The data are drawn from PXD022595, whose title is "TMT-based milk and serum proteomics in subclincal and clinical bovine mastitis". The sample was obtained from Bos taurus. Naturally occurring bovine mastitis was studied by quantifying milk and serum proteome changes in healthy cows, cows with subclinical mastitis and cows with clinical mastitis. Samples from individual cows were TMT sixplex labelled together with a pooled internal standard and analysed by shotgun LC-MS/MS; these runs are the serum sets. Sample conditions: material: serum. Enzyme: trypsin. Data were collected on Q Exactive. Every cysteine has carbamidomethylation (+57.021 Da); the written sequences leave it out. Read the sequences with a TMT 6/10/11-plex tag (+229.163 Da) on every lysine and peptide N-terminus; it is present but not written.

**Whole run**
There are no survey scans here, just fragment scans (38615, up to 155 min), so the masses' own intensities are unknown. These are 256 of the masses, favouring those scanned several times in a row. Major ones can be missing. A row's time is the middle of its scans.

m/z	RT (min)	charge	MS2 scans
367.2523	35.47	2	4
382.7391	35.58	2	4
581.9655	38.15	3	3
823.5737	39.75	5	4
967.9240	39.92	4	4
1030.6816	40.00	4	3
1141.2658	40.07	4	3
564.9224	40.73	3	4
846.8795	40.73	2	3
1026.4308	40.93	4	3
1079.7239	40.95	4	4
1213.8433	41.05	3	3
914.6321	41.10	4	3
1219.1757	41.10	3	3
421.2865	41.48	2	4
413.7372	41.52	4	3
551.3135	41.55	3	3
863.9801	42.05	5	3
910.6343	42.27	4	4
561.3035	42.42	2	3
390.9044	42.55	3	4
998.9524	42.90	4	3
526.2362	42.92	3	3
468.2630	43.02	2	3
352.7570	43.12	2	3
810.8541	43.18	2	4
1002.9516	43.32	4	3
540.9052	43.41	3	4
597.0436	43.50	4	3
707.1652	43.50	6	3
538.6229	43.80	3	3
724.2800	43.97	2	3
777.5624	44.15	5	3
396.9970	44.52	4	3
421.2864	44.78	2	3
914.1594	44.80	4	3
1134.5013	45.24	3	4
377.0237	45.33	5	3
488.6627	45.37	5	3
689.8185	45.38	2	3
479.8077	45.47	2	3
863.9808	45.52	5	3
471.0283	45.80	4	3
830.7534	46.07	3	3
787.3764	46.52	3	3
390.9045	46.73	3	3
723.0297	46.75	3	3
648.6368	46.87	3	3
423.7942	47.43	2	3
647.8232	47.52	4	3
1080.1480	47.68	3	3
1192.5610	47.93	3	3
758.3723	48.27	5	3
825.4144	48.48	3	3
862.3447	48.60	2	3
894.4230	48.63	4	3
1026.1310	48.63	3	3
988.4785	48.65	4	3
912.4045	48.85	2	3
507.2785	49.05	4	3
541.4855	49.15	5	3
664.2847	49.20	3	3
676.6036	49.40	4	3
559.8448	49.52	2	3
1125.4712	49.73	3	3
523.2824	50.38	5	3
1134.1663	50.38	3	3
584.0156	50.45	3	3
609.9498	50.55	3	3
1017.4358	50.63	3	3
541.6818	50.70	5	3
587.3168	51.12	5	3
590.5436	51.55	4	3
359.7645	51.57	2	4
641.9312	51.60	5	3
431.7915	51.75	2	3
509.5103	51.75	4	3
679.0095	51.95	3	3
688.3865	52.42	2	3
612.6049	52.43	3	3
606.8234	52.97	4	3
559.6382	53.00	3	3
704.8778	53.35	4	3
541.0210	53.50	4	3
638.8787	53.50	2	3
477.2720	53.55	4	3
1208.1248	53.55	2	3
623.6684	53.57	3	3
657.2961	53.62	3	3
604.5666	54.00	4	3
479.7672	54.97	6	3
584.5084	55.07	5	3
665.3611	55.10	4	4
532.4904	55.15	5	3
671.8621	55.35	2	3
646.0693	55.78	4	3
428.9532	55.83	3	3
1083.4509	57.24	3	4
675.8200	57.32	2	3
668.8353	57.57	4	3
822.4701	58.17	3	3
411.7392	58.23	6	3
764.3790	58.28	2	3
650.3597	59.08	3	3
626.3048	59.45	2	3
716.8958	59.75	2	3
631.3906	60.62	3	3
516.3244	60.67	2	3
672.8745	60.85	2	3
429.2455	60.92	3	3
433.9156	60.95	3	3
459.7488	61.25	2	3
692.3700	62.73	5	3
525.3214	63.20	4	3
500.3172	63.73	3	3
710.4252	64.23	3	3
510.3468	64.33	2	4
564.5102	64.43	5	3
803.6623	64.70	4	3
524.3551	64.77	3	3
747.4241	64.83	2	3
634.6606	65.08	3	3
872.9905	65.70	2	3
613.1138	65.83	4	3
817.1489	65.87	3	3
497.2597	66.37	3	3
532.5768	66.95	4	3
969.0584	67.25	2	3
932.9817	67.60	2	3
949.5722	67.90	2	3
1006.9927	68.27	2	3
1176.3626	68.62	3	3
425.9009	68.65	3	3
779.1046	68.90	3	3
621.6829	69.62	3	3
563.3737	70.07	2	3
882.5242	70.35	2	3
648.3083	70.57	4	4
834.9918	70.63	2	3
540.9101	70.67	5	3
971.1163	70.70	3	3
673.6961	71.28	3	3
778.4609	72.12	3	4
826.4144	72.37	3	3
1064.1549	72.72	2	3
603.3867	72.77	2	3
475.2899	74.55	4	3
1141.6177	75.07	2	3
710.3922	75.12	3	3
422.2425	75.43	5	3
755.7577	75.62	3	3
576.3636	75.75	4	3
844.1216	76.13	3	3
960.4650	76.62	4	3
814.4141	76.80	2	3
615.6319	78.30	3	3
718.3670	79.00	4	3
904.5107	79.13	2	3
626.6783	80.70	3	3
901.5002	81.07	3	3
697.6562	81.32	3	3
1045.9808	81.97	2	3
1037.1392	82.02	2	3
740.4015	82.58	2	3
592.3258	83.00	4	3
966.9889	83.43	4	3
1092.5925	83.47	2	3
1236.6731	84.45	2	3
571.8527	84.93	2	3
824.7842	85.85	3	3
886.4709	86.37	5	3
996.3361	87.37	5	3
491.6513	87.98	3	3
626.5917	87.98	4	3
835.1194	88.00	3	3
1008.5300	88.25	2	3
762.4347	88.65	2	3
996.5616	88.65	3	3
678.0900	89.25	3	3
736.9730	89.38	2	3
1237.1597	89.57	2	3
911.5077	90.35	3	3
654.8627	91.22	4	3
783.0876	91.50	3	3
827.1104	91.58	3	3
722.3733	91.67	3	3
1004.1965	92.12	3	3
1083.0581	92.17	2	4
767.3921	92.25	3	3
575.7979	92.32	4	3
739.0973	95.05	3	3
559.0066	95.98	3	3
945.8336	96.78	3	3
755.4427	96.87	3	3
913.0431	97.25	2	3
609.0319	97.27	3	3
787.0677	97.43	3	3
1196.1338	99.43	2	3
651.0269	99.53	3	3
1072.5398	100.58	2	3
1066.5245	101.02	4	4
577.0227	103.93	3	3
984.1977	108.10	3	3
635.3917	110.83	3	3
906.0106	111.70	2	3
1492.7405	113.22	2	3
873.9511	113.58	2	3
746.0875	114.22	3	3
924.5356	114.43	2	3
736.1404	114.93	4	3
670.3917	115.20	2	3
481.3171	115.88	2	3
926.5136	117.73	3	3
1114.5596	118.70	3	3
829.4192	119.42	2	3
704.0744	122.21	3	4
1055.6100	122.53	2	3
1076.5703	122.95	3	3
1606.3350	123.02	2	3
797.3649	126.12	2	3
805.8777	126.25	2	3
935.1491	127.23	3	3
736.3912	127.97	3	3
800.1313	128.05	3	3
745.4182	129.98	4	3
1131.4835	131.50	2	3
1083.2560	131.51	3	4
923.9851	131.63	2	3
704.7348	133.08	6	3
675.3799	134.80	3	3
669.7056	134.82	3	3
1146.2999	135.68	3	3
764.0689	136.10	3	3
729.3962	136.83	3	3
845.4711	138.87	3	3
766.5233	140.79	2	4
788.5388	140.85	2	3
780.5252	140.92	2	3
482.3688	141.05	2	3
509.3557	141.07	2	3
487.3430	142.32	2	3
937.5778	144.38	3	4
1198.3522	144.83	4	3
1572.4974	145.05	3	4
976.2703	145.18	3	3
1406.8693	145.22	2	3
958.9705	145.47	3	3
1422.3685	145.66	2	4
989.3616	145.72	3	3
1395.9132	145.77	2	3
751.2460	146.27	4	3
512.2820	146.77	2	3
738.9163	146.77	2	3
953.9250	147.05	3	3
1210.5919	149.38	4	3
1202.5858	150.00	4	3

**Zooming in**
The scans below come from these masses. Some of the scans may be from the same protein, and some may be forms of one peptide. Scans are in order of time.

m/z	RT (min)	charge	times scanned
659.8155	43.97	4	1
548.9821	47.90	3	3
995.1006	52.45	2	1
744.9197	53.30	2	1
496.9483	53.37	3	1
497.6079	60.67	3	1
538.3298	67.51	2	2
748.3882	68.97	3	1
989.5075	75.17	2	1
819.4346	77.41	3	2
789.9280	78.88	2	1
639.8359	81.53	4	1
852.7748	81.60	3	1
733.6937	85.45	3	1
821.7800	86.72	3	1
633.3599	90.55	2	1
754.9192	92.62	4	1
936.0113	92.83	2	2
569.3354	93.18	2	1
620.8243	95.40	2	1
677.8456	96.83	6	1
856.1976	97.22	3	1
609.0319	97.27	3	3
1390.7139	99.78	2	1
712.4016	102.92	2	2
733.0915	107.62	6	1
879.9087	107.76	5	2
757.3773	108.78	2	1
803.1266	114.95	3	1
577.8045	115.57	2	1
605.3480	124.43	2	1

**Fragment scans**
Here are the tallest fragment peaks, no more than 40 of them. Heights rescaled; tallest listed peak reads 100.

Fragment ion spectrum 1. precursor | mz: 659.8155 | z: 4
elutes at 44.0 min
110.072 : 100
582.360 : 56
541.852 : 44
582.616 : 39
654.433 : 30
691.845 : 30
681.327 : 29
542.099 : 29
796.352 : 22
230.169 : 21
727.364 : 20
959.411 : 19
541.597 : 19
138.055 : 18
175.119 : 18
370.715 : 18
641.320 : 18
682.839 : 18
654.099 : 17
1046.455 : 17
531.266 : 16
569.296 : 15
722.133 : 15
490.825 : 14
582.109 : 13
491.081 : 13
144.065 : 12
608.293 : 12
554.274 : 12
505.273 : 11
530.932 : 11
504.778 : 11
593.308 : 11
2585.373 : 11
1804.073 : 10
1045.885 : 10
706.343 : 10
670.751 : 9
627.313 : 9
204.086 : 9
Candidate: RPGAEPGNEGSTAHSYN(+0.98)QYSQR
Match confidence: 0.95
From: Fibronectin (FN1, P07589)
Ions assigned: y1 = 175.119, y5 = 681.327, y6 = 796.352, y7 = 959.411, y8 = 1046.455, b5^2+ = 370.715, b8^2+ = 504.778, b9^2+ = 569.296, b11^2+ = 641.320, b12^2+ = 691.845, b13^2+ = 727.364, b14^3+ = 530.932, b12-H2O^2+ = 682.839, immonium H = 110.072, whole tag = 230.169, b14^3+ isotope = 531.266

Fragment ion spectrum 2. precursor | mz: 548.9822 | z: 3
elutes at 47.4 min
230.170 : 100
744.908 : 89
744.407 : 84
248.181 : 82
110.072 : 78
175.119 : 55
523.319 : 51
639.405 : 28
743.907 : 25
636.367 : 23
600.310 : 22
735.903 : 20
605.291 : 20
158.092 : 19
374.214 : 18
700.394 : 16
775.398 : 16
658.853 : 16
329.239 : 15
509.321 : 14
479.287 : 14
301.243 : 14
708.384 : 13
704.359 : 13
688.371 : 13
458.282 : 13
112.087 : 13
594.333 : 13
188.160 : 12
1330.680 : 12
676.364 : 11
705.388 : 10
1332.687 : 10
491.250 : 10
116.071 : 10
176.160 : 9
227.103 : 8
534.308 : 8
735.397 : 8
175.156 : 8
Candidate: VETEKPEQAR
Match confidence: 0.99
From: Protein HP-20 homolog (Q2KIT0)
Ions assigned: y1 = 175.119, y3 = 374.214, y5 = 600.310, y6^2+ = 479.287, y8^2+ = 594.333, y9^2+ = 658.853, b1 = 329.239, b2 = 458.282, b4 = 688.371, b5^2+ = 523.319, b7^2+ = 636.367, b8^2+ = 700.394, y1-NH3 = 158.092, a1 = 301.243, immonium R-NH3 = 112.087, whole tag = 230.170

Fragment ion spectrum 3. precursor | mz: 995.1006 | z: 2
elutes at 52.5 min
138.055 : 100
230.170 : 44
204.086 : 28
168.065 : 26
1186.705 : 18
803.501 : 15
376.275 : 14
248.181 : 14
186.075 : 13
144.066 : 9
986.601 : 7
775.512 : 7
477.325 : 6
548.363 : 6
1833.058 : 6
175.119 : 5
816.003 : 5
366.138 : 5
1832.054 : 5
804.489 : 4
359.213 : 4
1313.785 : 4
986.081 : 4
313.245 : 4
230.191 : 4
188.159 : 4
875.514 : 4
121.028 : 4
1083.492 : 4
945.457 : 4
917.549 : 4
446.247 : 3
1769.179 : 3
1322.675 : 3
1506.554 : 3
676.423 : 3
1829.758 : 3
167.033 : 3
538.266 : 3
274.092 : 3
Candidate: ESKPLTAQQATK
Match confidence: 0.99
From: Fibronectin (FN1, P07589)
Ions assigned: y1 = 376.275, y2 = 477.325, y3 = 548.363, y4 = 676.423, y5 = 804.489, y6 = 875.514, y9 = 1186.705, y11^2+ = 816.003, b1 = 359.213, b2 = 446.247, b3 = 803.501, b8 = 1313.785, a3 = 775.512, parent-NH3^2+ = 986.601, whole tag = 230.170

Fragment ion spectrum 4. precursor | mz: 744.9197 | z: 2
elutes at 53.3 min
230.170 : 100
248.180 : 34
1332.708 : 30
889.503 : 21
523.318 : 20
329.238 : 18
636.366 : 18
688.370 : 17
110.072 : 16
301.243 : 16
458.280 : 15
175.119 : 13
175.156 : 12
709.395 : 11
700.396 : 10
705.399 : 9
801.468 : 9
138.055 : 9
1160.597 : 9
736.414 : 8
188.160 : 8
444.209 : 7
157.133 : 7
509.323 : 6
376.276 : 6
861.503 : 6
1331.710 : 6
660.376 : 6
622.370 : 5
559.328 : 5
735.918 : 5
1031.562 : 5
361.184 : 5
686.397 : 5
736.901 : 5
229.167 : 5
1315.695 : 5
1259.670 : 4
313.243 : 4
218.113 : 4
Relative to scan 2, the neutral mass is about 156.10 Da lighter. Shared peaks include scan 2's b1, b2, b4, b5^2+, b7^2+ and b8^2+. Moved by the same mass: that scan's y3 to 218.113 (y2 here), y5 to 444.209 (y4 here).
Candidate: VETEKPEQA
Match confidence: 0.99
From: Protein HP-20 homolog (Q2KIT0)
Ions assigned: y2 = 218.113, y4 = 444.209, y5 = 801.468, y7 = 1031.562, y8 = 1160.597, b1 = 329.238, b2 = 458.280, b3 = 559.328, b4 = 688.370, b5^2+ = 523.318, b7^2+ = 636.366, b8^2+ = 700.396, a1 = 301.243, a4 = 660.376, parent-H2O^2+ = 735.918, whole tag = 230.170, parent-H2O^2+ isotope = 736.414

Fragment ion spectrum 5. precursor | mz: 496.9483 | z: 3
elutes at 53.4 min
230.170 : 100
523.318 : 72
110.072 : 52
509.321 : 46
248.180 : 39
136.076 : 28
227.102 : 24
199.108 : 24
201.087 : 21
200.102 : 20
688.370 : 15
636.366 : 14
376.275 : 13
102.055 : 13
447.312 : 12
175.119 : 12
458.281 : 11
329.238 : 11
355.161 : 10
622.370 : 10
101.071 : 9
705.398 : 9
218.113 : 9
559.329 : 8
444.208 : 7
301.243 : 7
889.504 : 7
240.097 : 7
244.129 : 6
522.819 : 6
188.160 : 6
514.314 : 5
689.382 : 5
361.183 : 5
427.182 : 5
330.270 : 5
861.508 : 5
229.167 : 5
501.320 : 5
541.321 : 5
The same neutral mass as scan 4, at another charge and at about the same time. Shared peaks include scan 4's b1, b2, b3, b4, b5^2+, b7^2+, y2 and y4.
Candidate: VETEKPEQA
Match confidence: 0.99
From: Protein HP-20 homolog (Q2KIT0)
Ions assigned: y2 = 218.113, y4 = 444.208, b1 = 329.238, b2 = 458.281, b3 = 559.329, b4 = 688.370, b5^2+ = 523.318, b7^2+ = 636.366, y2-H2O = 200.102, y2-NH3 = 201.087, y4-NH3 = 427.182, b3-H2O = 541.321, b5-H2O^2+ = 514.314, a1 = 301.243, int. PEQ = 355.161, immonium Q = 101.071, immonium E = 102.055, whole tag = 230.170

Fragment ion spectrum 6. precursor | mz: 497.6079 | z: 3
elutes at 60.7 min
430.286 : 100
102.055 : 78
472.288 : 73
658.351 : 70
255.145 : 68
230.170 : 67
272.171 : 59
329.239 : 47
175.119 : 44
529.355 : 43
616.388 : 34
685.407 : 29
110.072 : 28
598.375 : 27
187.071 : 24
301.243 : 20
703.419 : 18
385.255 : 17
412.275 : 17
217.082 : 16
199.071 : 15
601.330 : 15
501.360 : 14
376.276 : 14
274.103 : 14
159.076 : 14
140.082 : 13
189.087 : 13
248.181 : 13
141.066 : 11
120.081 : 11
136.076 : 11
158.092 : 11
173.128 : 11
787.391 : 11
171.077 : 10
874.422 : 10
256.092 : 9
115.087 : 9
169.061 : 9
Candidate: VTVSSEGESLPR with an M+1 precursor
Match confidence: 0.99
From: a variant or close relative of Ig mu chain C region (A0A3Q1M032)
Ions assigned: y1 = 175.119, y2 = 272.171, y3 = 385.255, y4 = 472.288, y5 = 601.330, y6 = 658.351, y7 = 787.391, y8 = 874.422, b1 = 329.239, b2 = 430.286, b3 = 529.355, b4 = 616.388, b5 = 703.419, y1-NH3 = 158.092, y2-NH3 = 255.145, b2-H2O = 412.275, b4-H2O = 598.375, b5-H2O = 685.407, a1 = 301.243, a3 = 501.360, int. EG-CO = 159.076, int. EG-H2O = 169.061, int. EG = 187.071, int. SE-CO = 189.087, int. SE-H2O = 199.071, int. SE = 217.082, int. SEG-H2O = 256.092, int. SEG = 274.103, immonium E = 102.055, whole tag = 230.170

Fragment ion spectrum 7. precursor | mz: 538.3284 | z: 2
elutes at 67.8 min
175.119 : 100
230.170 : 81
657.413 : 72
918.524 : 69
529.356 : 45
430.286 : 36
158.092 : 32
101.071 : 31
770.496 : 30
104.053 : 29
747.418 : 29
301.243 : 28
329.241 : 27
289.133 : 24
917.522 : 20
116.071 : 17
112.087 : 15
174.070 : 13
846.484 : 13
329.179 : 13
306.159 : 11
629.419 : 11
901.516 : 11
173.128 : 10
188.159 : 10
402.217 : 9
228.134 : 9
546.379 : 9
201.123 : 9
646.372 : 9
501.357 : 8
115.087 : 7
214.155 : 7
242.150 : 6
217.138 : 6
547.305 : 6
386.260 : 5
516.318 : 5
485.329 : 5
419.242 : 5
Candidate: VTVQLMR
Match confidence: 0.99
From: Protein HP-20 homolog (Q2KIT0)
Ions assigned: y1 = 175.119, y2 = 306.159, y3 = 419.242, y4 = 547.305, y5 = 646.372, y6 = 747.418, b1 = 329.241, b2 = 430.286, b3 = 529.356, b4 = 657.413, b5 = 770.496, y1-NH3 = 158.092, y2-NH3 = 289.133, y3-NH3 = 402.217, a1 = 301.243, a3 = 501.357, a4 = 629.419, int. TV-CO = 173.128, int. TV = 201.123, int. QL-CO = 214.155, int. VQ = 228.134, int. QL = 242.150, immonium Q = 101.071, immonium M = 104.053, immonium R-NH3 = 112.087, whole tag = 230.170

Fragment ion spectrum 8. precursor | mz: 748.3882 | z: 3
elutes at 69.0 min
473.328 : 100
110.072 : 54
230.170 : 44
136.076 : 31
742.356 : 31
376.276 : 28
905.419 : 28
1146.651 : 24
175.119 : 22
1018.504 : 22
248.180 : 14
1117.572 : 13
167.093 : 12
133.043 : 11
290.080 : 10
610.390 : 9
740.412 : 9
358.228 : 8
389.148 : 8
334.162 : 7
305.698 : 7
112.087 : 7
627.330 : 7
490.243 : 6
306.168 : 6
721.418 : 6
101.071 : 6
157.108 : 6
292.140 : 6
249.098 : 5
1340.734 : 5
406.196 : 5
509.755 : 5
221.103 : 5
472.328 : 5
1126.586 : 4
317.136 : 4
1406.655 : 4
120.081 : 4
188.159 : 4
Candidate: QGPDDYLVCEVQHPK
Match confidence: 0.99
From: Ig mu chain C region (A0A3Q1M032)
Ions assigned: y1 = 376.276, y2 = 473.328, y3 = 610.390, y3^2+ = 305.698, y7 = 1126.586, b1 = 358.228, b4 = 627.330, b5 = 742.356, b6 = 905.419, b7 = 1018.504, b8 = 1117.572, b10 = 1406.655, y4-NH3 = 721.418, int. CE = 290.080, int. VCE = 389.148, immonium Q = 101.071, immonium H = 110.072, immonium C(cam) = 133.043, immonium Y = 136.076, whole tag = 230.170

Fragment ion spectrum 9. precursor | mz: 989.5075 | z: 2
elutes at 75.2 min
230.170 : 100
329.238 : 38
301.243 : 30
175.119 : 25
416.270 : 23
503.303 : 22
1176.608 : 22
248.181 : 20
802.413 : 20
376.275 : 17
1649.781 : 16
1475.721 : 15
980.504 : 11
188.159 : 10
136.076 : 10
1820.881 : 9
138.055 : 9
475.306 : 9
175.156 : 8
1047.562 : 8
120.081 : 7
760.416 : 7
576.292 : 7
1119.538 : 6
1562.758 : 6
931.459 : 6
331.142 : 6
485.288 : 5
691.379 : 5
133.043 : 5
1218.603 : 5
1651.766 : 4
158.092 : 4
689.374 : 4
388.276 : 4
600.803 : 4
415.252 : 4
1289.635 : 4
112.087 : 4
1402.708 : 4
Candidate: VSSPSDESTVALGCLAR
Match confidence: 0.99
From: Ig mu chain C region (A0A3Q1M032)
Ions assigned: y1 = 175.119, y5 = 576.292, y6 = 689.374, y7 = 760.416, y10 = 1047.562, y11 = 1176.608, y14 = 1475.721, y15 = 1562.758, y16 = 1649.781, b1 = 329.238, b2 = 416.270, b3 = 503.303, b6 = 802.413, b7 = 931.459, b9 = 1119.538, b10 = 1218.603, b11 = 1289.635, b12 = 1402.708, y1-NH3 = 158.092, b3-H2O = 485.288, a1 = 301.243, a2 = 388.276, a3 = 475.306, parent-H2O^2+ = 980.504, int. LGC = 331.142, immonium R-NH3 = 112.087, immonium C(cam) = 133.043, whole tag = 230.170

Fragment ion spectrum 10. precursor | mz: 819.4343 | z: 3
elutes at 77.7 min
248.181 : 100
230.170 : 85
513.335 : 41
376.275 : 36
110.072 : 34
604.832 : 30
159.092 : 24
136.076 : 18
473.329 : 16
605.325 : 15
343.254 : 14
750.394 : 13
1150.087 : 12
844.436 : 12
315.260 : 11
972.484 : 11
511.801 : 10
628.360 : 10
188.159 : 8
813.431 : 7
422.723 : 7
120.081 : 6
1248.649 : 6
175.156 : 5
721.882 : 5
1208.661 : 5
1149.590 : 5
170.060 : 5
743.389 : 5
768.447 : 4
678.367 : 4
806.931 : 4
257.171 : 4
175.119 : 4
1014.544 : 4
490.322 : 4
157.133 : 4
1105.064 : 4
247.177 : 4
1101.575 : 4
Candidate: HHPENMGGRPREDRVPPSR with an M+3 precursor
Match confidence: 0.40
From: Fibronectin (FN1, P07589), if the peptide is right
Ions assigned: y1 = 175.119, y10 = 1208.661, y10^2+ = 604.832, b5 = 844.436, b5^2+ = 422.723, immonium H = 110.072, whole tag = 230.170

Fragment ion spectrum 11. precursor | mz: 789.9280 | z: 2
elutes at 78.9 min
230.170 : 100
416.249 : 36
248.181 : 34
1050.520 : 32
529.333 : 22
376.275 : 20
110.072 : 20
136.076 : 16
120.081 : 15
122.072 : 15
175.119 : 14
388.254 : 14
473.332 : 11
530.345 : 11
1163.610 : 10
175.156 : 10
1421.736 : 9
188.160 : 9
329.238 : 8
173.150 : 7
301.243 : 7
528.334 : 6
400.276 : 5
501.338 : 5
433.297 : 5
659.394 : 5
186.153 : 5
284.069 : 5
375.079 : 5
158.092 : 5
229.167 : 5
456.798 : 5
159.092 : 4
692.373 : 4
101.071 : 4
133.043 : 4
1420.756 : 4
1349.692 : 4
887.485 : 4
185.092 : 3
Candidate: WLPSSSPVTGYR
Match confidence: 0.90
From: Fibronectin (FN1, P07589)
Ions assigned: y1 = 175.119, y6 = 692.373, y10 = 1050.520, y11 = 1163.610, b1 = 416.249, b2 = 529.333, b6 = 887.485, y1-NH3 = 158.092, a1 = 388.254, a2 = 501.338, immonium Y = 136.076, immonium W = 159.092, whole tag = 230.170

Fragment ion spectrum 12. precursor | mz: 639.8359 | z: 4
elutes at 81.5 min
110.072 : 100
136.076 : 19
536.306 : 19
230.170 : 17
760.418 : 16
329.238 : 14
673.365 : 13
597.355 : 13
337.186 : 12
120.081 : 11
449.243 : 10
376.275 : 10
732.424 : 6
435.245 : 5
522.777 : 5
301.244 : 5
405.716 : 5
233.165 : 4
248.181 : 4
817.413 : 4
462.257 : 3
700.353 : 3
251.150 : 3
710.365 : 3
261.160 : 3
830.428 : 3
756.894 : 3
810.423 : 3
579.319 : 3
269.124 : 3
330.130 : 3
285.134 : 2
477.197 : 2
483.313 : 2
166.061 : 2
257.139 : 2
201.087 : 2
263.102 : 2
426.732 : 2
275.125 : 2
Candidate: VPGNYHFLFDVDLHHCK
Match confidence: 0.99
From: Protein HP-20 homolog (Q2KIT0)
Ions assigned: y1 = 376.275, y2 = 536.306, y3 = 673.365, y3^2+ = 337.186, y4 = 810.423, y4^2+ = 405.716, y5^2+ = 462.257, y9^2+ = 700.353, y10^2+ = 756.894, y11^2+ = 830.428, b1 = 329.238, b3 = 483.313, b4 = 597.355, b5 = 760.418, b6^2+ = 449.243, b7^2+ = 522.777, b8^2+ = 579.319, b10^2+ = 710.365, b12^2+ = 817.413, a1 = 301.244, a5 = 732.424, int. FL-CO = 233.165, int. LH = 251.150, int. HF-CO = 257.139, int. FL = 261.160, int. FD = 263.102, int. PGN = 269.124, int. HH = 275.125, int. HF = 285.134, int. DVD = 330.130, int. FDVD = 477.197, immonium H = 110.072, immonium F = 120.081, immonium Y = 136.076, whole tag = 230.170

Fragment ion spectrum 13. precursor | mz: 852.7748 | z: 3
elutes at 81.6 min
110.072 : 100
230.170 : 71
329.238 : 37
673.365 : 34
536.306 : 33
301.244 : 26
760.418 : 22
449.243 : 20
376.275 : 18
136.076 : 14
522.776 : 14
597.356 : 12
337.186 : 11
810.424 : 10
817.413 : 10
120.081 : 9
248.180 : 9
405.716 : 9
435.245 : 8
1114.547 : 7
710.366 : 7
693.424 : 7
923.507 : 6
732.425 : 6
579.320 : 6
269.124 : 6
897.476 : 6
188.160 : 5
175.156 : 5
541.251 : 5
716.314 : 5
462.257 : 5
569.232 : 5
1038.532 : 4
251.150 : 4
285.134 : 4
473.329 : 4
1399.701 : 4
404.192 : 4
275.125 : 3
Same neutral mass as scan 12, at another charge and at about the same time. Recurring here: scan 12's b12^2+, y1, y2, y3, y3^2+, y4, y4^2+ and y5^2+.
Candidate: VPGNYHFLFDVDLHHCK
Match confidence: 0.99
From: Protein HP-20 homolog (Q2KIT0)
Ions assigned: y1 = 376.275, y2 = 536.306, y3 = 673.365, y3^2+ = 337.186, y4 = 810.424, y4^2+ = 405.716, y5 = 923.507, y5^2+ = 462.257, y6 = 1038.532, y9 = 1399.701, y16^2+ = 1114.547, b1 = 329.238, b4 = 597.356, b5 = 760.418, b6 = 897.476, b6^2+ = 449.243, b7^2+ = 522.776, b8^2+ = 579.320, b10^2+ = 710.366, b12^2+ = 817.413, a1 = 301.244, a5 = 732.425, int. LH = 251.150, int. PGN = 269.124, int. HH = 275.125, int. HF = 285.134, int. PGNYHF = 716.314, immonium H = 110.072, immonium F = 120.081, immonium Y = 136.076, whole tag = 230.170

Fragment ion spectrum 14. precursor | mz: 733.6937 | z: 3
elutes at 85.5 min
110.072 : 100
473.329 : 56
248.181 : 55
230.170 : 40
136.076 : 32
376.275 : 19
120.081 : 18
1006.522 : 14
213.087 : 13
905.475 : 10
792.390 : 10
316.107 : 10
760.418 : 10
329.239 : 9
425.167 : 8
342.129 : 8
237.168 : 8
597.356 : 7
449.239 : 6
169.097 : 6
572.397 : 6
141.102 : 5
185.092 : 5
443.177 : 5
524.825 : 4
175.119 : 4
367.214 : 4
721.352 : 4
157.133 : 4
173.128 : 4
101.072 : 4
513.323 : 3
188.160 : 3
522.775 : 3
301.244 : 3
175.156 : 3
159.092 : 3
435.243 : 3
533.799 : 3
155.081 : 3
Candidate: VPGNYHFLFDVDLHHC
Match confidence: 0.40
From: Protein HP-20 homolog (Q2KIT0), if the peptide is right
Ions assigned: y2 = 316.107, b1 = 329.239, b4 = 597.356, b5 = 760.418, b6^2+ = 449.239, b7^2+ = 522.775, a1 = 301.244, immonium H = 110.072, immonium F = 120.081, immonium Y = 136.076, whole tag = 230.170

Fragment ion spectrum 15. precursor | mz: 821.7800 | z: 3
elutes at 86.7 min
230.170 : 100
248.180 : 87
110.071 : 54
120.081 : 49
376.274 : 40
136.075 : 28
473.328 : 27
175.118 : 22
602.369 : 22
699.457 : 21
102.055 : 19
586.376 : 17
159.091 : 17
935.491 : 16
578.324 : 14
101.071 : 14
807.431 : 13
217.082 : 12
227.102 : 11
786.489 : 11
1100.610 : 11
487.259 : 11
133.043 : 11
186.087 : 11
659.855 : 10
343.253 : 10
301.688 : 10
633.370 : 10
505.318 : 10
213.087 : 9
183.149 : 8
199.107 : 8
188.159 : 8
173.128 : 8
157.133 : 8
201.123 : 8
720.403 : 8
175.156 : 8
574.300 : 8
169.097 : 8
Candidate: IVSGISEGQVETVQSSPITFR
Match confidence: 0.99
From: Ig mu chain C region (A0A3Q1M032)
Ions assigned: y1 = 175.118, y5 = 633.370, y6 = 720.403, y7 = 807.431, y8 = 935.491, b1 = 343.253, b4 = 586.376, b5 = 699.457, b6 = 786.489, b9 = 1100.610, immonium Q = 101.071, immonium E = 102.055, immonium F = 120.081, whole tag = 230.170

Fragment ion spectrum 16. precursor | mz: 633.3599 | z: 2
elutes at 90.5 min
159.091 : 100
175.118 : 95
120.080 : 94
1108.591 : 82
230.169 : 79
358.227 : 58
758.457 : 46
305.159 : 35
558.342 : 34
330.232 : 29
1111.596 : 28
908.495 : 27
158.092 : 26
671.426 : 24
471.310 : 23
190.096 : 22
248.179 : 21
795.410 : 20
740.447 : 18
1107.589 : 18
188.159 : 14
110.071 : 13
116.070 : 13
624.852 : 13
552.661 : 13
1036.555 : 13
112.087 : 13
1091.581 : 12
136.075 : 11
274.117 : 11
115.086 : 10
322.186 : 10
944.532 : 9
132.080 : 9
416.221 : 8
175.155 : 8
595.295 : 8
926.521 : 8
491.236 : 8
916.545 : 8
Candidate: QISLSWFR
Match confidence: 0.90
From: Ig mu chain C region (A0A3Q1M032)
Ions assigned: y1 = 175.118, y2 = 322.186, y4 = 595.295, y6 = 795.410, y7 = 908.495, b1 = 358.227, b2 = 471.310, b3 = 558.342, b4 = 671.426, b5 = 758.457, b6 = 944.532, y1-NH3 = 158.092, y2-NH3 = 305.159, y3-NH3 = 491.236, b5-H2O = 740.447, b6-H2O = 926.521, a1 = 330.232, a6 = 916.545, parent-NH3^2+ = 624.852, int. SW = 274.117, immonium R-NH3 = 112.087, immonium F = 120.080, immonium W = 159.091, whole tag = 230.169

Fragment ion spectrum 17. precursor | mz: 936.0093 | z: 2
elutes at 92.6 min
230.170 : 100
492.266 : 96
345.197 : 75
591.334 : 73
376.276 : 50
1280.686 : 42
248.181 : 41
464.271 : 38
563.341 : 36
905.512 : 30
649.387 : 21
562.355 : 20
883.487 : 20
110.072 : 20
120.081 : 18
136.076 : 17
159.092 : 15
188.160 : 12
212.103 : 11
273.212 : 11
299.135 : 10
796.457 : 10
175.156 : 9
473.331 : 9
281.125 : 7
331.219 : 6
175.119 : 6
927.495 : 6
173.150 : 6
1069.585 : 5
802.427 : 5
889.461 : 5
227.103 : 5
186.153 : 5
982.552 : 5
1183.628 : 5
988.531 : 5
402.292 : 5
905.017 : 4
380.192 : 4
Candidate: DFVPNSVSFSWK
Match confidence: 0.99
From: Ig mu chain C region (A0A3Q1M032)
Ions assigned: y1 = 376.276, y2 = 562.355, y3 = 649.387, y4 = 796.457, y5 = 883.487, y6 = 982.552, y7 = 1069.585, y8 = 1183.628, y9 = 1280.686, b1 = 345.197, b2 = 492.266, b3 = 591.334, b5 = 802.427, b6 = 889.461, b7 = 988.531, a2 = 464.271, a3 = 563.341, parent-NH3^2+ = 927.495, int. PN = 212.103, int. PNS-H2O = 281.125, int. PNS = 299.135, immonium F = 120.081, immonium W = 159.092, whole tag = 230.170

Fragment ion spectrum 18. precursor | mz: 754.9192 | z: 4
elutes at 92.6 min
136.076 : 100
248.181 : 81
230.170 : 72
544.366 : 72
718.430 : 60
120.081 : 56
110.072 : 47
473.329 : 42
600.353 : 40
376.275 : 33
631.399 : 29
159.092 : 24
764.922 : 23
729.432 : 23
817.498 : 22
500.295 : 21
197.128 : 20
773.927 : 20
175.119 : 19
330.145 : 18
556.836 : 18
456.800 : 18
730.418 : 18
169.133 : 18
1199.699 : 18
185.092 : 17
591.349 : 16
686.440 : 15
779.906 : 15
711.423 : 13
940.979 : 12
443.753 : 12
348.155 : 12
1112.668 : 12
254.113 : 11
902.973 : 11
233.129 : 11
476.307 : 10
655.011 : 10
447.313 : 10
Candidate: AEVLSPVVSVFVPPRN(+0.98)SLSGDGNSK with an M+2 precursor
Match confidence: 0.50
Other contenders: AEVLSPVVSVFVPPRNSLSGDGN(+0.98)SK with an M+2 precursor - 0.10
From: Ig mu chain C region (A0A3Q1M032), if the peptide is right
Ions assigned, taking the likeliest candidate: y1 = 376.275, y13^2+ = 779.906, y15^2+ = 902.973, b5 = 729.432, b5-H2O = 711.423, immonium F = 120.081, whole tag = 230.170

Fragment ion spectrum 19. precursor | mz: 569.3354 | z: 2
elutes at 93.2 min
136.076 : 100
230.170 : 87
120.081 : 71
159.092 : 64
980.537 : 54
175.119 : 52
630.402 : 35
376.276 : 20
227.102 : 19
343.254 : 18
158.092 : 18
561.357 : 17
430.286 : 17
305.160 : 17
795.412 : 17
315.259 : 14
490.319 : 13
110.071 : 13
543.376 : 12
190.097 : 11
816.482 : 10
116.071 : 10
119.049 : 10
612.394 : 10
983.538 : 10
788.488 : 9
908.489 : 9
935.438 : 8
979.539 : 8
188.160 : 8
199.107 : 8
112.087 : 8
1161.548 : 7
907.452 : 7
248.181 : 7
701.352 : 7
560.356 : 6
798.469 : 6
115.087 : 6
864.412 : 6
Relative to scan 16, the neutral mass is about 128.05 Da lighter. The peaks in common include that scan's y1 and y6. Shifted by that mass: that scan's b2 to 343.254 (b1 here), b3 to 430.286 (b2 here), b5 to 630.402 (b4 here), b6 to 816.482 (b5 here).
Candidate: ISLSWFR
Match confidence: 0.99
From: Ig mu chain C region (A0A3Q1M032)
Ions assigned: y1 = 175.119, y6 = 795.412, b1 = 343.254, b2 = 430.286, b4 = 630.402, b5 = 816.482, y1-NH3 = 158.092, y2-NH3 = 305.160, b4-H2O = 612.394, b5-H2O = 798.469, a1 = 315.259, a5 = 788.488, immonium R-NH3 = 112.087, immonium F = 120.081, immonium W = 159.092, whole tag = 230.170

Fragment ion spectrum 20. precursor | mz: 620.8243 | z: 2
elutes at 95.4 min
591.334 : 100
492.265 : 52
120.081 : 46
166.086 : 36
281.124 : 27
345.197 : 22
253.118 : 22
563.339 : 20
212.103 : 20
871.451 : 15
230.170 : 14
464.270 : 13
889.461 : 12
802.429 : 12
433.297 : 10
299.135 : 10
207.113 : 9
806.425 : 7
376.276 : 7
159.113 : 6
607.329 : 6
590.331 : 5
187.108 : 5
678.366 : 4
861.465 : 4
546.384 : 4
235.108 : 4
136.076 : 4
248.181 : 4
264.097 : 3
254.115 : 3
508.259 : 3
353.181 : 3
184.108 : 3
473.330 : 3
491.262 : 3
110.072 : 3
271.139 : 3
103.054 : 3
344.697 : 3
Compared with scan 17, this peptide measures about 630.37 Da lighter. Recurring here: scan 17's b1, b2, b3, b5 and b6. Shifted by that mass: that scan's y4 to 166.086 (y1 here), y5 to 253.118 (y2 here).
Candidate: DFVPNSVSF
Match confidence: 0.99
From: Ig mu chain C region (A0A3Q1M032)
Ions assigned: y1 = 166.086, y2 = 253.118, b1 = 345.197, b2 = 492.265, b3 = 591.334, b5 = 802.429, b6 = 889.461, y2-H2O = 235.108, b6-H2O = 871.451, a2 = 464.270, a3 = 563.339, a6 = 861.465, int. SV-CO = 159.113, int. PN-CO = 184.108, int. SV = 187.108, int. PN = 212.103, int. PNS-H2O = 281.124, int. PNS = 299.135, immonium F = 120.081, whole tag = 230.170

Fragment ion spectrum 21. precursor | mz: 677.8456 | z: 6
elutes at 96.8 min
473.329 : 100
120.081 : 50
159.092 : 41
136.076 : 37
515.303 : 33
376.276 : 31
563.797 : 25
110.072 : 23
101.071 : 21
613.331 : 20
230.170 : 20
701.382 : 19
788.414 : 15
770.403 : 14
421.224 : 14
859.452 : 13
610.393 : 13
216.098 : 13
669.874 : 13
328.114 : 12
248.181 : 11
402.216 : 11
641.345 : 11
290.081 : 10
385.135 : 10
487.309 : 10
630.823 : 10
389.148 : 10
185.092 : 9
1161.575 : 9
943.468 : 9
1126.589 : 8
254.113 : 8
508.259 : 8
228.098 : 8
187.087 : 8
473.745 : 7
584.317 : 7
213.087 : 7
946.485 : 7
Relative to scan 8, this peptide measures about 1818.89 Da heavier. The peaks in common include scan 8's y1, y2, y3 and y7.
Candidate: DGLWSASSQVVLPSSSAFQGPDDYLVCEVQHPK
Match confidence: 0.90
From: Ig mu chain C region (A0A3Q1M032)
Ions assigned: y1 = 376.276, y2 = 473.329, y3 = 610.393, y7 = 1126.589, y7^2+ = 563.797, y8^2+ = 613.331, y9^2+ = 669.874, y14^2+ = 943.468, b2 = 402.216, b3 = 515.303, b4 = 701.382, b5 = 788.414, b6 = 859.452, b7 = 946.485, b9 = 1161.575, b5-H2O = 770.403, a3 = 487.309, int. PS = 185.092, int. PD = 213.087, int. SQ = 216.098, int. CE = 290.081, int. PDD = 328.114, int. GPDD = 385.135, int. VCE = 389.148, immonium Q = 101.071, immonium H = 110.072, immonium F = 120.081, immonium Y = 136.076, immonium W = 159.092, whole tag = 230.170

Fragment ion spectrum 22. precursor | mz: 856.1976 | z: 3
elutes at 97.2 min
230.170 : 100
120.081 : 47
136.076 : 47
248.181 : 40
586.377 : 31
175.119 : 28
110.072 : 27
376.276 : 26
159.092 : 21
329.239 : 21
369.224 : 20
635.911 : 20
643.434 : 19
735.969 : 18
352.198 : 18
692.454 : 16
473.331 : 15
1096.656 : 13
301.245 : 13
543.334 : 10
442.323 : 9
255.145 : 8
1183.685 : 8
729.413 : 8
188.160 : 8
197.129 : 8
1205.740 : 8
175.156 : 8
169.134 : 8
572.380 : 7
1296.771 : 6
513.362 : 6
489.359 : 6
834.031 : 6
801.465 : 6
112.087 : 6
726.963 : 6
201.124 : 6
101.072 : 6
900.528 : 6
Candidate: VIATKAEVLSPVVSVFVPPR
Match confidence: 0.99
From: a variant or close relative of Ig mu chain C region (A0A3Q1M032)
Ions assigned: y1 = 175.119, y3 = 369.224, y7 = 801.465, y8 = 900.528, y10 = 1096.656, y11 = 1183.685, y12 = 1296.771, b1 = 329.239, b2 = 442.323, b3 = 513.362, b7^2+ = 586.377, b8^2+ = 635.911, b9^2+ = 692.454, b10^2+ = 735.969, b12^2+ = 834.031, y2-NH3 = 255.145, y3-NH3 = 352.198, b10-H2O^2+ = 726.963, a1 = 301.245, int. PV-CO = 169.134, int. PV = 197.129, int. LS = 201.124, int. IATK = 643.434, immonium R-NH3 = 112.087, immonium F = 120.081, whole tag = 230.170

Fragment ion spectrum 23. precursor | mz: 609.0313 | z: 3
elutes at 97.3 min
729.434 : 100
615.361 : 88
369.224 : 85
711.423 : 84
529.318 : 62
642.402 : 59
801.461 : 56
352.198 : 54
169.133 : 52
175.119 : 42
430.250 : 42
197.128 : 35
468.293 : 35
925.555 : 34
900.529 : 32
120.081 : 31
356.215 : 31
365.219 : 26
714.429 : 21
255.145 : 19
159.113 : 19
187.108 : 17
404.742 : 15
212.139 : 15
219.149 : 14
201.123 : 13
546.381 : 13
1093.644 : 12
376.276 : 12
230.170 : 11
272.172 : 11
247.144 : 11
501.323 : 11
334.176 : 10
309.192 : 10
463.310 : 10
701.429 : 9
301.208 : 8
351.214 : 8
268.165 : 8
Compared with scan 22, this peptide measures about 741.50 Da lighter. Recurring here: that scan's y1, y3, y7 and y8.
Candidate: AEVLSPVVSVFVPPR
Match confidence: 0.99
From: Ig mu chain C region (A0A3Q1M032)
Ions assigned: y1 = 175.119, y2 = 272.172, y3 = 369.224, y4 = 468.293, y5 = 615.361, y6 = 714.429, y7 = 801.461, y8 = 900.529, b1 = 301.208, b2 = 430.250, b3 = 529.318, b4 = 642.402, b5 = 729.434, b7 = 925.555, y2-NH3 = 255.145, y3-H2O = 351.214, y3-NH3 = 352.198, b5-H2O = 711.423, b9-H2O = 1093.644, a3 = 501.323, int. VS-CO = 159.113, int. PV-CO = 169.133, int. VS = 187.108, int. PV = 197.128, int. LS = 201.123, int. VF-CO = 219.149, int. VF = 247.144, int. SVF = 334.176, immonium F = 120.081, whole tag = 230.170

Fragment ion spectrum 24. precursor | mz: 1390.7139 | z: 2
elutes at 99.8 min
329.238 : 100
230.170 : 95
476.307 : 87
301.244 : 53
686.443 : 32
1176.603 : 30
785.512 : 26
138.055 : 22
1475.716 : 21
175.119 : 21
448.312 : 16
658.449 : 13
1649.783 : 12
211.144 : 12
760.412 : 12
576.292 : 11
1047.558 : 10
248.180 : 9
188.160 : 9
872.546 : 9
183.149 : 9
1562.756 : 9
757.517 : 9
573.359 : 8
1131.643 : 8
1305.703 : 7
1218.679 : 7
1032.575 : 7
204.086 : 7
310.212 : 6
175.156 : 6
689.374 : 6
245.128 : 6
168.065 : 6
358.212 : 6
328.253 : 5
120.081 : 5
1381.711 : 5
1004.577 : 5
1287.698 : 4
Compared with scan 9, this peptide measures about 802.41 Da heavier. Recurring here: that scan's y5, y6, y7, y10, y11, y14, y15 and y16. Moved by the same mass: scan 9's b2 to 1218.679 (b9 here), b3 to 1305.703 (b10 here).
Candidate: VFPLVSCVSSPSDESTVALGCLAR
Match confidence: 0.99
From: Ig mu chain C region (A0A3Q1M032)
Ions assigned: y1 = 175.119, y5 = 576.292, y6 = 689.374, y7 = 760.412, y10 = 1047.558, y11 = 1176.603, y14 = 1475.716, y15 = 1562.756, y16 = 1649.783, b1 = 329.238, b2 = 476.307, b3 = 573.359, b4 = 686.443, b5 = 785.512, b6 = 872.546, b7 = 1032.575, b8 = 1131.643, b9 = 1218.679, b10 = 1305.703, b10-H2O = 1287.698, a1 = 301.244, a2 = 448.312, a4 = 658.449, a5 = 757.517, a7 = 1004.577, parent-H2O^2+ = 1381.711, int. PL-CO = 183.149, int. PL = 211.144, int. FP = 245.128, int. PLV = 310.212, int. FPL = 358.212, immonium F = 120.081, whole tag = 230.170

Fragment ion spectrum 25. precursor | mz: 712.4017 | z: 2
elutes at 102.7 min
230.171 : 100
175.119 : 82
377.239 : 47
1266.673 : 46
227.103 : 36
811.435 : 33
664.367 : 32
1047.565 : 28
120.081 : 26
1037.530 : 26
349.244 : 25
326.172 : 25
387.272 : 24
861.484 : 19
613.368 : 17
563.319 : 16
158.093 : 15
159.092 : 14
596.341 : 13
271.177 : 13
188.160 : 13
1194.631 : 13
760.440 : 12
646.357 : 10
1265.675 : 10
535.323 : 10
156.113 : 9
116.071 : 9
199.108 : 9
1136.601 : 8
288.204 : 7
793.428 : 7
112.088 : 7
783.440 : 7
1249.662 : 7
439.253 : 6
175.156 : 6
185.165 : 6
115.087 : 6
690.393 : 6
Candidate: FWTFPEVLR
Match confidence: 0.99
From: Ig mu chain C region (A0A3Q1M032)
Ions assigned: y1 = 175.119, y2 = 288.204, y3 = 387.272, y5 = 613.368, y6 = 760.440, y7 = 861.484, y8 = 1047.565, b1 = 377.239, b2 = 563.319, b3 = 664.367, b4 = 811.435, b6 = 1037.530, b7 = 1136.601, y1-NH3 = 158.093, y2-NH3 = 271.177, y5-NH3 = 596.341, b3-H2O = 646.357, b4-H2O = 793.428, a1 = 349.244, a2 = 535.323, a4 = 783.440, int. PE-CO = 199.108, int. PE = 227.103, int. PEV = 326.172, int. PEVL = 439.253, immonium R-NH3 = 112.088, immonium F = 120.081, immonium W = 159.092, whole tag = 230.171

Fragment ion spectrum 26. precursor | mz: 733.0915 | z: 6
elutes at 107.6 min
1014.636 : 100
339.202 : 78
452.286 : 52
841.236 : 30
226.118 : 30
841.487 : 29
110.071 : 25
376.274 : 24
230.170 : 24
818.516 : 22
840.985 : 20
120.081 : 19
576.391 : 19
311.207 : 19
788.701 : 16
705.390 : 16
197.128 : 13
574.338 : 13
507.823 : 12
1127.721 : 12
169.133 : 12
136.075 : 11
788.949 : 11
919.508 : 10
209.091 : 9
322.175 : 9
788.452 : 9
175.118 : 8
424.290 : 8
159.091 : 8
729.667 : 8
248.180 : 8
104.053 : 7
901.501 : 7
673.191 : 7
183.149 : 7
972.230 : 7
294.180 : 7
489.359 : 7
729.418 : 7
Candidate: SLSGMLTLPLHVGEKVWLEAKVETEKPEQAR with an M+1 precursor
Match confidence: 0.55
From: Protein HP-20 homolog (Q2KIT0), if the peptide is right
Ions assigned: y1 = 175.118, y19^3+ = 972.230, b4 = 574.338, b7 = 919.508, b7-H2O = 901.501, immonium M = 104.053, immonium H = 110.071, immonium W = 159.091, whole tag = 230.170

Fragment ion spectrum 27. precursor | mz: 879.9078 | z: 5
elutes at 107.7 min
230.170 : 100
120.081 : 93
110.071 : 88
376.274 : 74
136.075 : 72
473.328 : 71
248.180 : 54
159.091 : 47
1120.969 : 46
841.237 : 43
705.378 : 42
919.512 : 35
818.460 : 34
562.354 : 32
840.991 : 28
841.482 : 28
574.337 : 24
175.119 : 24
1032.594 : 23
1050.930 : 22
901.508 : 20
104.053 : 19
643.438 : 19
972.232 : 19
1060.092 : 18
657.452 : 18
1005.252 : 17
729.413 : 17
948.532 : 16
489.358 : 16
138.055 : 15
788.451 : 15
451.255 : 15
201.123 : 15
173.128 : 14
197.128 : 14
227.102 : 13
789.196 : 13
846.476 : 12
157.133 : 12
Candidate: SLSGMLTLPLHVGEKVWLEAKVETEKPEQAR with an M+3 precursor
Match confidence: 0.75
Other contenders: SLSGMLTLPLHVGEKVWLEAKVETEKPEQ(+0.98)AR with an M+2 precursor - 0.10
The extra dalton could be deamidation or an isotope peak.
From: Protein HP-20 homolog (Q2KIT0)
Ions assigned, taking the likeliest candidate: y1 = 175.119, y19^3+ = 972.232, y20^3+ = 1005.252, y21^3+ = 1050.930, y23^3+ = 1120.969, b4 = 574.337, b5 = 705.378, b6 = 818.460, b7 = 919.512, b8 = 1032.594, b7-H2O = 901.508, immonium M = 104.053, immonium H = 110.071, immonium W = 159.091, whole tag = 230.170

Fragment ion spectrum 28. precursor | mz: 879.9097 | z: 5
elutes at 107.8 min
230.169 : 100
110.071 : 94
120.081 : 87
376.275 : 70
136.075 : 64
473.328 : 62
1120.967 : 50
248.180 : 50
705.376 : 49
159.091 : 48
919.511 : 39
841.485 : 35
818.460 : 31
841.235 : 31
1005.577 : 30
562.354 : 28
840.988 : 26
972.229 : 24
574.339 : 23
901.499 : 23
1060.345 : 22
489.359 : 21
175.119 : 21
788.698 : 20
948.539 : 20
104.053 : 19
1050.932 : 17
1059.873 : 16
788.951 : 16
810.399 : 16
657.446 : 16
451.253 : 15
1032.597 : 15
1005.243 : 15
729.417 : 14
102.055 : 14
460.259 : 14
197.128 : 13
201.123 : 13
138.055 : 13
Candidate: SLSGMLTLPLHVGEKVWLEAKVETEKPEQAR with an M+3 precursor
Match confidence: 0.85
From: Protein HP-20 homolog (Q2KIT0)
Ions assigned: y1 = 175.119, y19^3+ = 972.229, y20^3+ = 1005.243, y21^3+ = 1050.932, y23^3+ = 1120.967, b4 = 574.339, b5 = 705.376, b6 = 818.460, b7 = 919.511, b8 = 1032.597, b7-H2O = 901.499, immonium E = 102.055, immonium M = 104.053, immonium H = 110.071, immonium W = 159.091, whole tag = 230.169, y20^3+ isotope = 1005.577

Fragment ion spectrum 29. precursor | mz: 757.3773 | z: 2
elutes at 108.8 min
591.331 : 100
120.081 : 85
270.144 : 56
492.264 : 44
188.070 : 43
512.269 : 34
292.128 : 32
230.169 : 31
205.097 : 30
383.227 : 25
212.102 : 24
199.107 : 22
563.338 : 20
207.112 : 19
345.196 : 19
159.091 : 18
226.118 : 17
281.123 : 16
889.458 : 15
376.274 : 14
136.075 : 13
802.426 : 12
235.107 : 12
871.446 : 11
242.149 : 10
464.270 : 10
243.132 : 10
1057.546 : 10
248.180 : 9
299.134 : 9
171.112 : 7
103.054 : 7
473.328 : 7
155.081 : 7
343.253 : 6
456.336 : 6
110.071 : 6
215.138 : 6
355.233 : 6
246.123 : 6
Against scan 20, the neutral mass is about 273.11 Da heavier. The peaks in common include that scan's b1, b2, b3, b5 and b6.
Candidate: DFVPNSVSFSW
Match confidence: 0.99
From: Ig mu chain C region (A0A3Q1M032)
Ions assigned: y1 = 205.097, y2 = 292.128, b1 = 345.196, b2 = 492.264, b3 = 591.331, b5 = 802.426, b6 = 889.458, b6-H2O = 871.446, b8-H2O = 1057.546, a2 = 464.270, a3 = 563.338, int. SF-CO = 207.112, int. PN = 212.102, int. SF = 235.107, int. PNS-H2O = 281.123, int. PNS = 299.134, immonium F = 120.081, immonium W = 159.091, whole tag = 230.169

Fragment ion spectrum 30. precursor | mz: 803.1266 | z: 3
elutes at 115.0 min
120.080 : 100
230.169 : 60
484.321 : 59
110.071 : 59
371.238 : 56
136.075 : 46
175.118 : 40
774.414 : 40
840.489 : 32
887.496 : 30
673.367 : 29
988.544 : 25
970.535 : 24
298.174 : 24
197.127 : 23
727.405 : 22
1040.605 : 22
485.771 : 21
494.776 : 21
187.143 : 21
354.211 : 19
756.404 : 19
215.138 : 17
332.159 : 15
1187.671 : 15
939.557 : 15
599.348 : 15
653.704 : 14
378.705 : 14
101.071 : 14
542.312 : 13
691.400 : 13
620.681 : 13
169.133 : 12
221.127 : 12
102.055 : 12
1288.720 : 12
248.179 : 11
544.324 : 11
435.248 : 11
Candidate: WLPSSSPVTGYRVTTAPK with an M+2 precursor
Match confidence: 0.60
From: Fibronectin (FN1, P07589), if the peptide is right
Ions assigned: b6 = 887.496, immonium Y = 136.075, whole tag = 230.169

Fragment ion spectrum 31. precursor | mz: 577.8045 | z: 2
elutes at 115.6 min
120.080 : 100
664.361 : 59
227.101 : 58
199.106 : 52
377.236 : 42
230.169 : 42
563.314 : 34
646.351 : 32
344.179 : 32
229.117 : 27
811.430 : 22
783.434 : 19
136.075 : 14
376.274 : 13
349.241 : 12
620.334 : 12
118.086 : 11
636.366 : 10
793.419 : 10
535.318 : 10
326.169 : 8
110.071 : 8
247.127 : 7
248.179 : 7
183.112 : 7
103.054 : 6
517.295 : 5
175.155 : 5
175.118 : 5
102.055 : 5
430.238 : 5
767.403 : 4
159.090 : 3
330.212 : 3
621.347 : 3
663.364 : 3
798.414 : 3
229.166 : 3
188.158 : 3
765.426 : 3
Compared with scan 25, the neutral mass is about 269.19 Da lighter. Recurring here: scan 25's b1, b2, b3 and b4. Moved by the same mass: scan 25's y5 to 344.179 (y3 here).
Candidate: FWTFPEV
Match confidence: 0.99
From: Ig mu chain C region (A0A3Q1M032)
Ions assigned: y1 = 118.086, y2 = 247.127, y3 = 344.179, b1 = 377.236, b2 = 563.314, b3 = 664.361, b4 = 811.430, y2-H2O = 229.117, y3-H2O = 326.169, b3-H2O = 646.351, b4-H2O = 793.419, a1 = 349.241, a2 = 535.318, a3 = 636.366, a4 = 783.434, int. PE-CO = 199.106, int. PE = 227.101, immonium E = 102.055, immonium F = 120.080, immonium W = 159.090, whole tag = 230.169

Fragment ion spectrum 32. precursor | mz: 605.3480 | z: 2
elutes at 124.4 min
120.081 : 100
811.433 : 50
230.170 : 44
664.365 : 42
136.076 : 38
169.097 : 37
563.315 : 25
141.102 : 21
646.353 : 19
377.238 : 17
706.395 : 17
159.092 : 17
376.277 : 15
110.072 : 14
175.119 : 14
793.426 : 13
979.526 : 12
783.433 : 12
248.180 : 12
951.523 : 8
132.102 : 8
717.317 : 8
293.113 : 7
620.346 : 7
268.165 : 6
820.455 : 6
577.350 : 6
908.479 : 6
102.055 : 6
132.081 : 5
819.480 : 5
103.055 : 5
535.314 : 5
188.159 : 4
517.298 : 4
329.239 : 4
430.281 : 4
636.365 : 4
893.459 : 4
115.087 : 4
Candidate: FWTFPAVL
Match confidence: 0.99
From: a variant or close relative of Ig mu chain C region (A0A3Q1M032)
Ions assigned: y1 = 132.102, b1 = 377.238, b2 = 563.315, b3 = 664.365, b4 = 811.433, b5 = 908.479, b6 = 979.526, b3-H2O = 646.353, b4-H2O = 793.426, a3 = 636.365, a4 = 783.433, a6 = 951.523, int. PA-CO = 141.102, int. PA = 169.097, int. PAV = 268.165, immonium F = 120.081, immonium W = 159.092, whole tag = 230.170

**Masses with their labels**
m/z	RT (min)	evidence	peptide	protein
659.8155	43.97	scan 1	RPGAEPGNEGSTAHSYN(+0.98)QYSQR	FN1
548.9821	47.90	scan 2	VETEKPEQAR	Protein HP-20 homolog (Q2KIT0)
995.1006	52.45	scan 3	ESKPLTAQQATK	FN1
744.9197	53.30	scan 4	VETEKPEQA	Protein HP-20 homolog (Q2KIT0)
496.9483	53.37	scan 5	VETEKPEQA	Protein HP-20 homolog (Q2KIT0)
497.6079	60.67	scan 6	VTVSSEGESLPR with an M+1 precursor	a variant or close relative of Ig mu chain C region (A0A3Q1M032)
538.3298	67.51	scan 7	VTVQLMR	Protein HP-20 homolog (Q2KIT0)
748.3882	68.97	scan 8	QGPDDYLVCEVQHPK	Ig mu chain C region (A0A3Q1M032)
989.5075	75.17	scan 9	VSSPSDESTVALGCLAR	Ig mu chain C region (A0A3Q1M032)
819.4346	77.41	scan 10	HHPENMGGRPREDRVPPSR with an M+3 precursor (only a guess)	FN1, if the peptide is right
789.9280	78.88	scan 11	WLPSSSPVTGYR	FN1
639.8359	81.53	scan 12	VPGNYHFLFDVDLHHCK	Protein HP-20 homolog (Q2KIT0)
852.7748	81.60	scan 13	VPGNYHFLFDVDLHHCK	Protein HP-20 homolog (Q2KIT0)
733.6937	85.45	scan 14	VPGNYHFLFDVDLHHC (only a guess)	Protein HP-20 homolog (Q2KIT0), if the peptide is right
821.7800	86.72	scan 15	IVSGISEGQVETVQSSPITFR	Ig mu chain C region (A0A3Q1M032)
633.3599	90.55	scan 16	QISLSWFR	Ig mu chain C region (A0A3Q1M032)
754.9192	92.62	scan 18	AEVLSPVVSVFVPPRN(+0.98)SLSGDGNSK with an M+2 precursor (only a guess)	Ig mu chain C region (A0A3Q1M032), if the peptide is right
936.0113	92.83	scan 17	DFVPNSVSFSWK	Ig mu chain C region (A0A3Q1M032)
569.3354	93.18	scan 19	ISLSWFR	Ig mu chain C region (A0A3Q1M032)
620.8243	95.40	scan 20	DFVPNSVSF	Ig mu chain C region (A0A3Q1M032)
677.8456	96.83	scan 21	DGLWSASSQVVLPSSSAFQGPDDYLVCEVQHPK	Ig mu chain C region (A0A3Q1M032)
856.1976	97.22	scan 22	VIATKAEVLSPVVSVFVPPR	a variant or close relative of Ig mu chain C region (A0A3Q1M032)
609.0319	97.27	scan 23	AEVLSPVVSVFVPPR	Ig mu chain C region (A0A3Q1M032)
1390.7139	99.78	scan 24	VFPLVSCVSSPSDESTVALGCLAR	Ig mu chain C region (A0A3Q1M032)
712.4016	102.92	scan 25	FWTFPEVLR	Ig mu chain C region (A0A3Q1M032)
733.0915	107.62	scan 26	SLSGMLTLPLHVGEKVWLEAKVETEKPEQAR with an M+1 precursor (uncertain)	Protein HP-20 homolog (Q2KIT0), if the peptide is right
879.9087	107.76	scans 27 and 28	SLSGMLTLPLHVGEKVWLEAKVETEKPEQAR with an M+3 precursor	Protein HP-20 homolog (Q2KIT0)
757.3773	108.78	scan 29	DFVPNSVSFSW	Ig mu chain C region (A0A3Q1M032)
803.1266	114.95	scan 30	WLPSSSPVTGYRVTTAPK with an M+2 precursor (uncertain)	FN1, if the peptide is right
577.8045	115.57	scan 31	FWTFPEV	Ig mu chain C region (A0A3Q1M032)
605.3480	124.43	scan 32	FWTFPAVL	a variant or close relative of Ig mu chain C region (A0A3Q1M032)

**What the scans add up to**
- Scans 1, 3 and 11: 3 peptides of Fibronectin (FN1, P07589). These scans cover residues 986-997, 1654-1665 and 2427-2448 of its 2478 residues. Scans 10 and 30 may belong here too.
- Scans 2, 4, 5, 7, 12, 13, 27 and 28: 5 peptides of Protein HP-20 homolog (Q2KIT0). These scans cover residues 110-133 and 151-181 of its 191 residues. Scans 14 and 26 may belong here too.
- Scans 6, 8, 9, 15, 16, 17, 19, 20, 21, 22, 23, 24, 25, 29, 31 and 32: 16 peptides of Ig mu chain C region (A0A3Q1M032) or of its close relatives. Scan 18 may belong here too.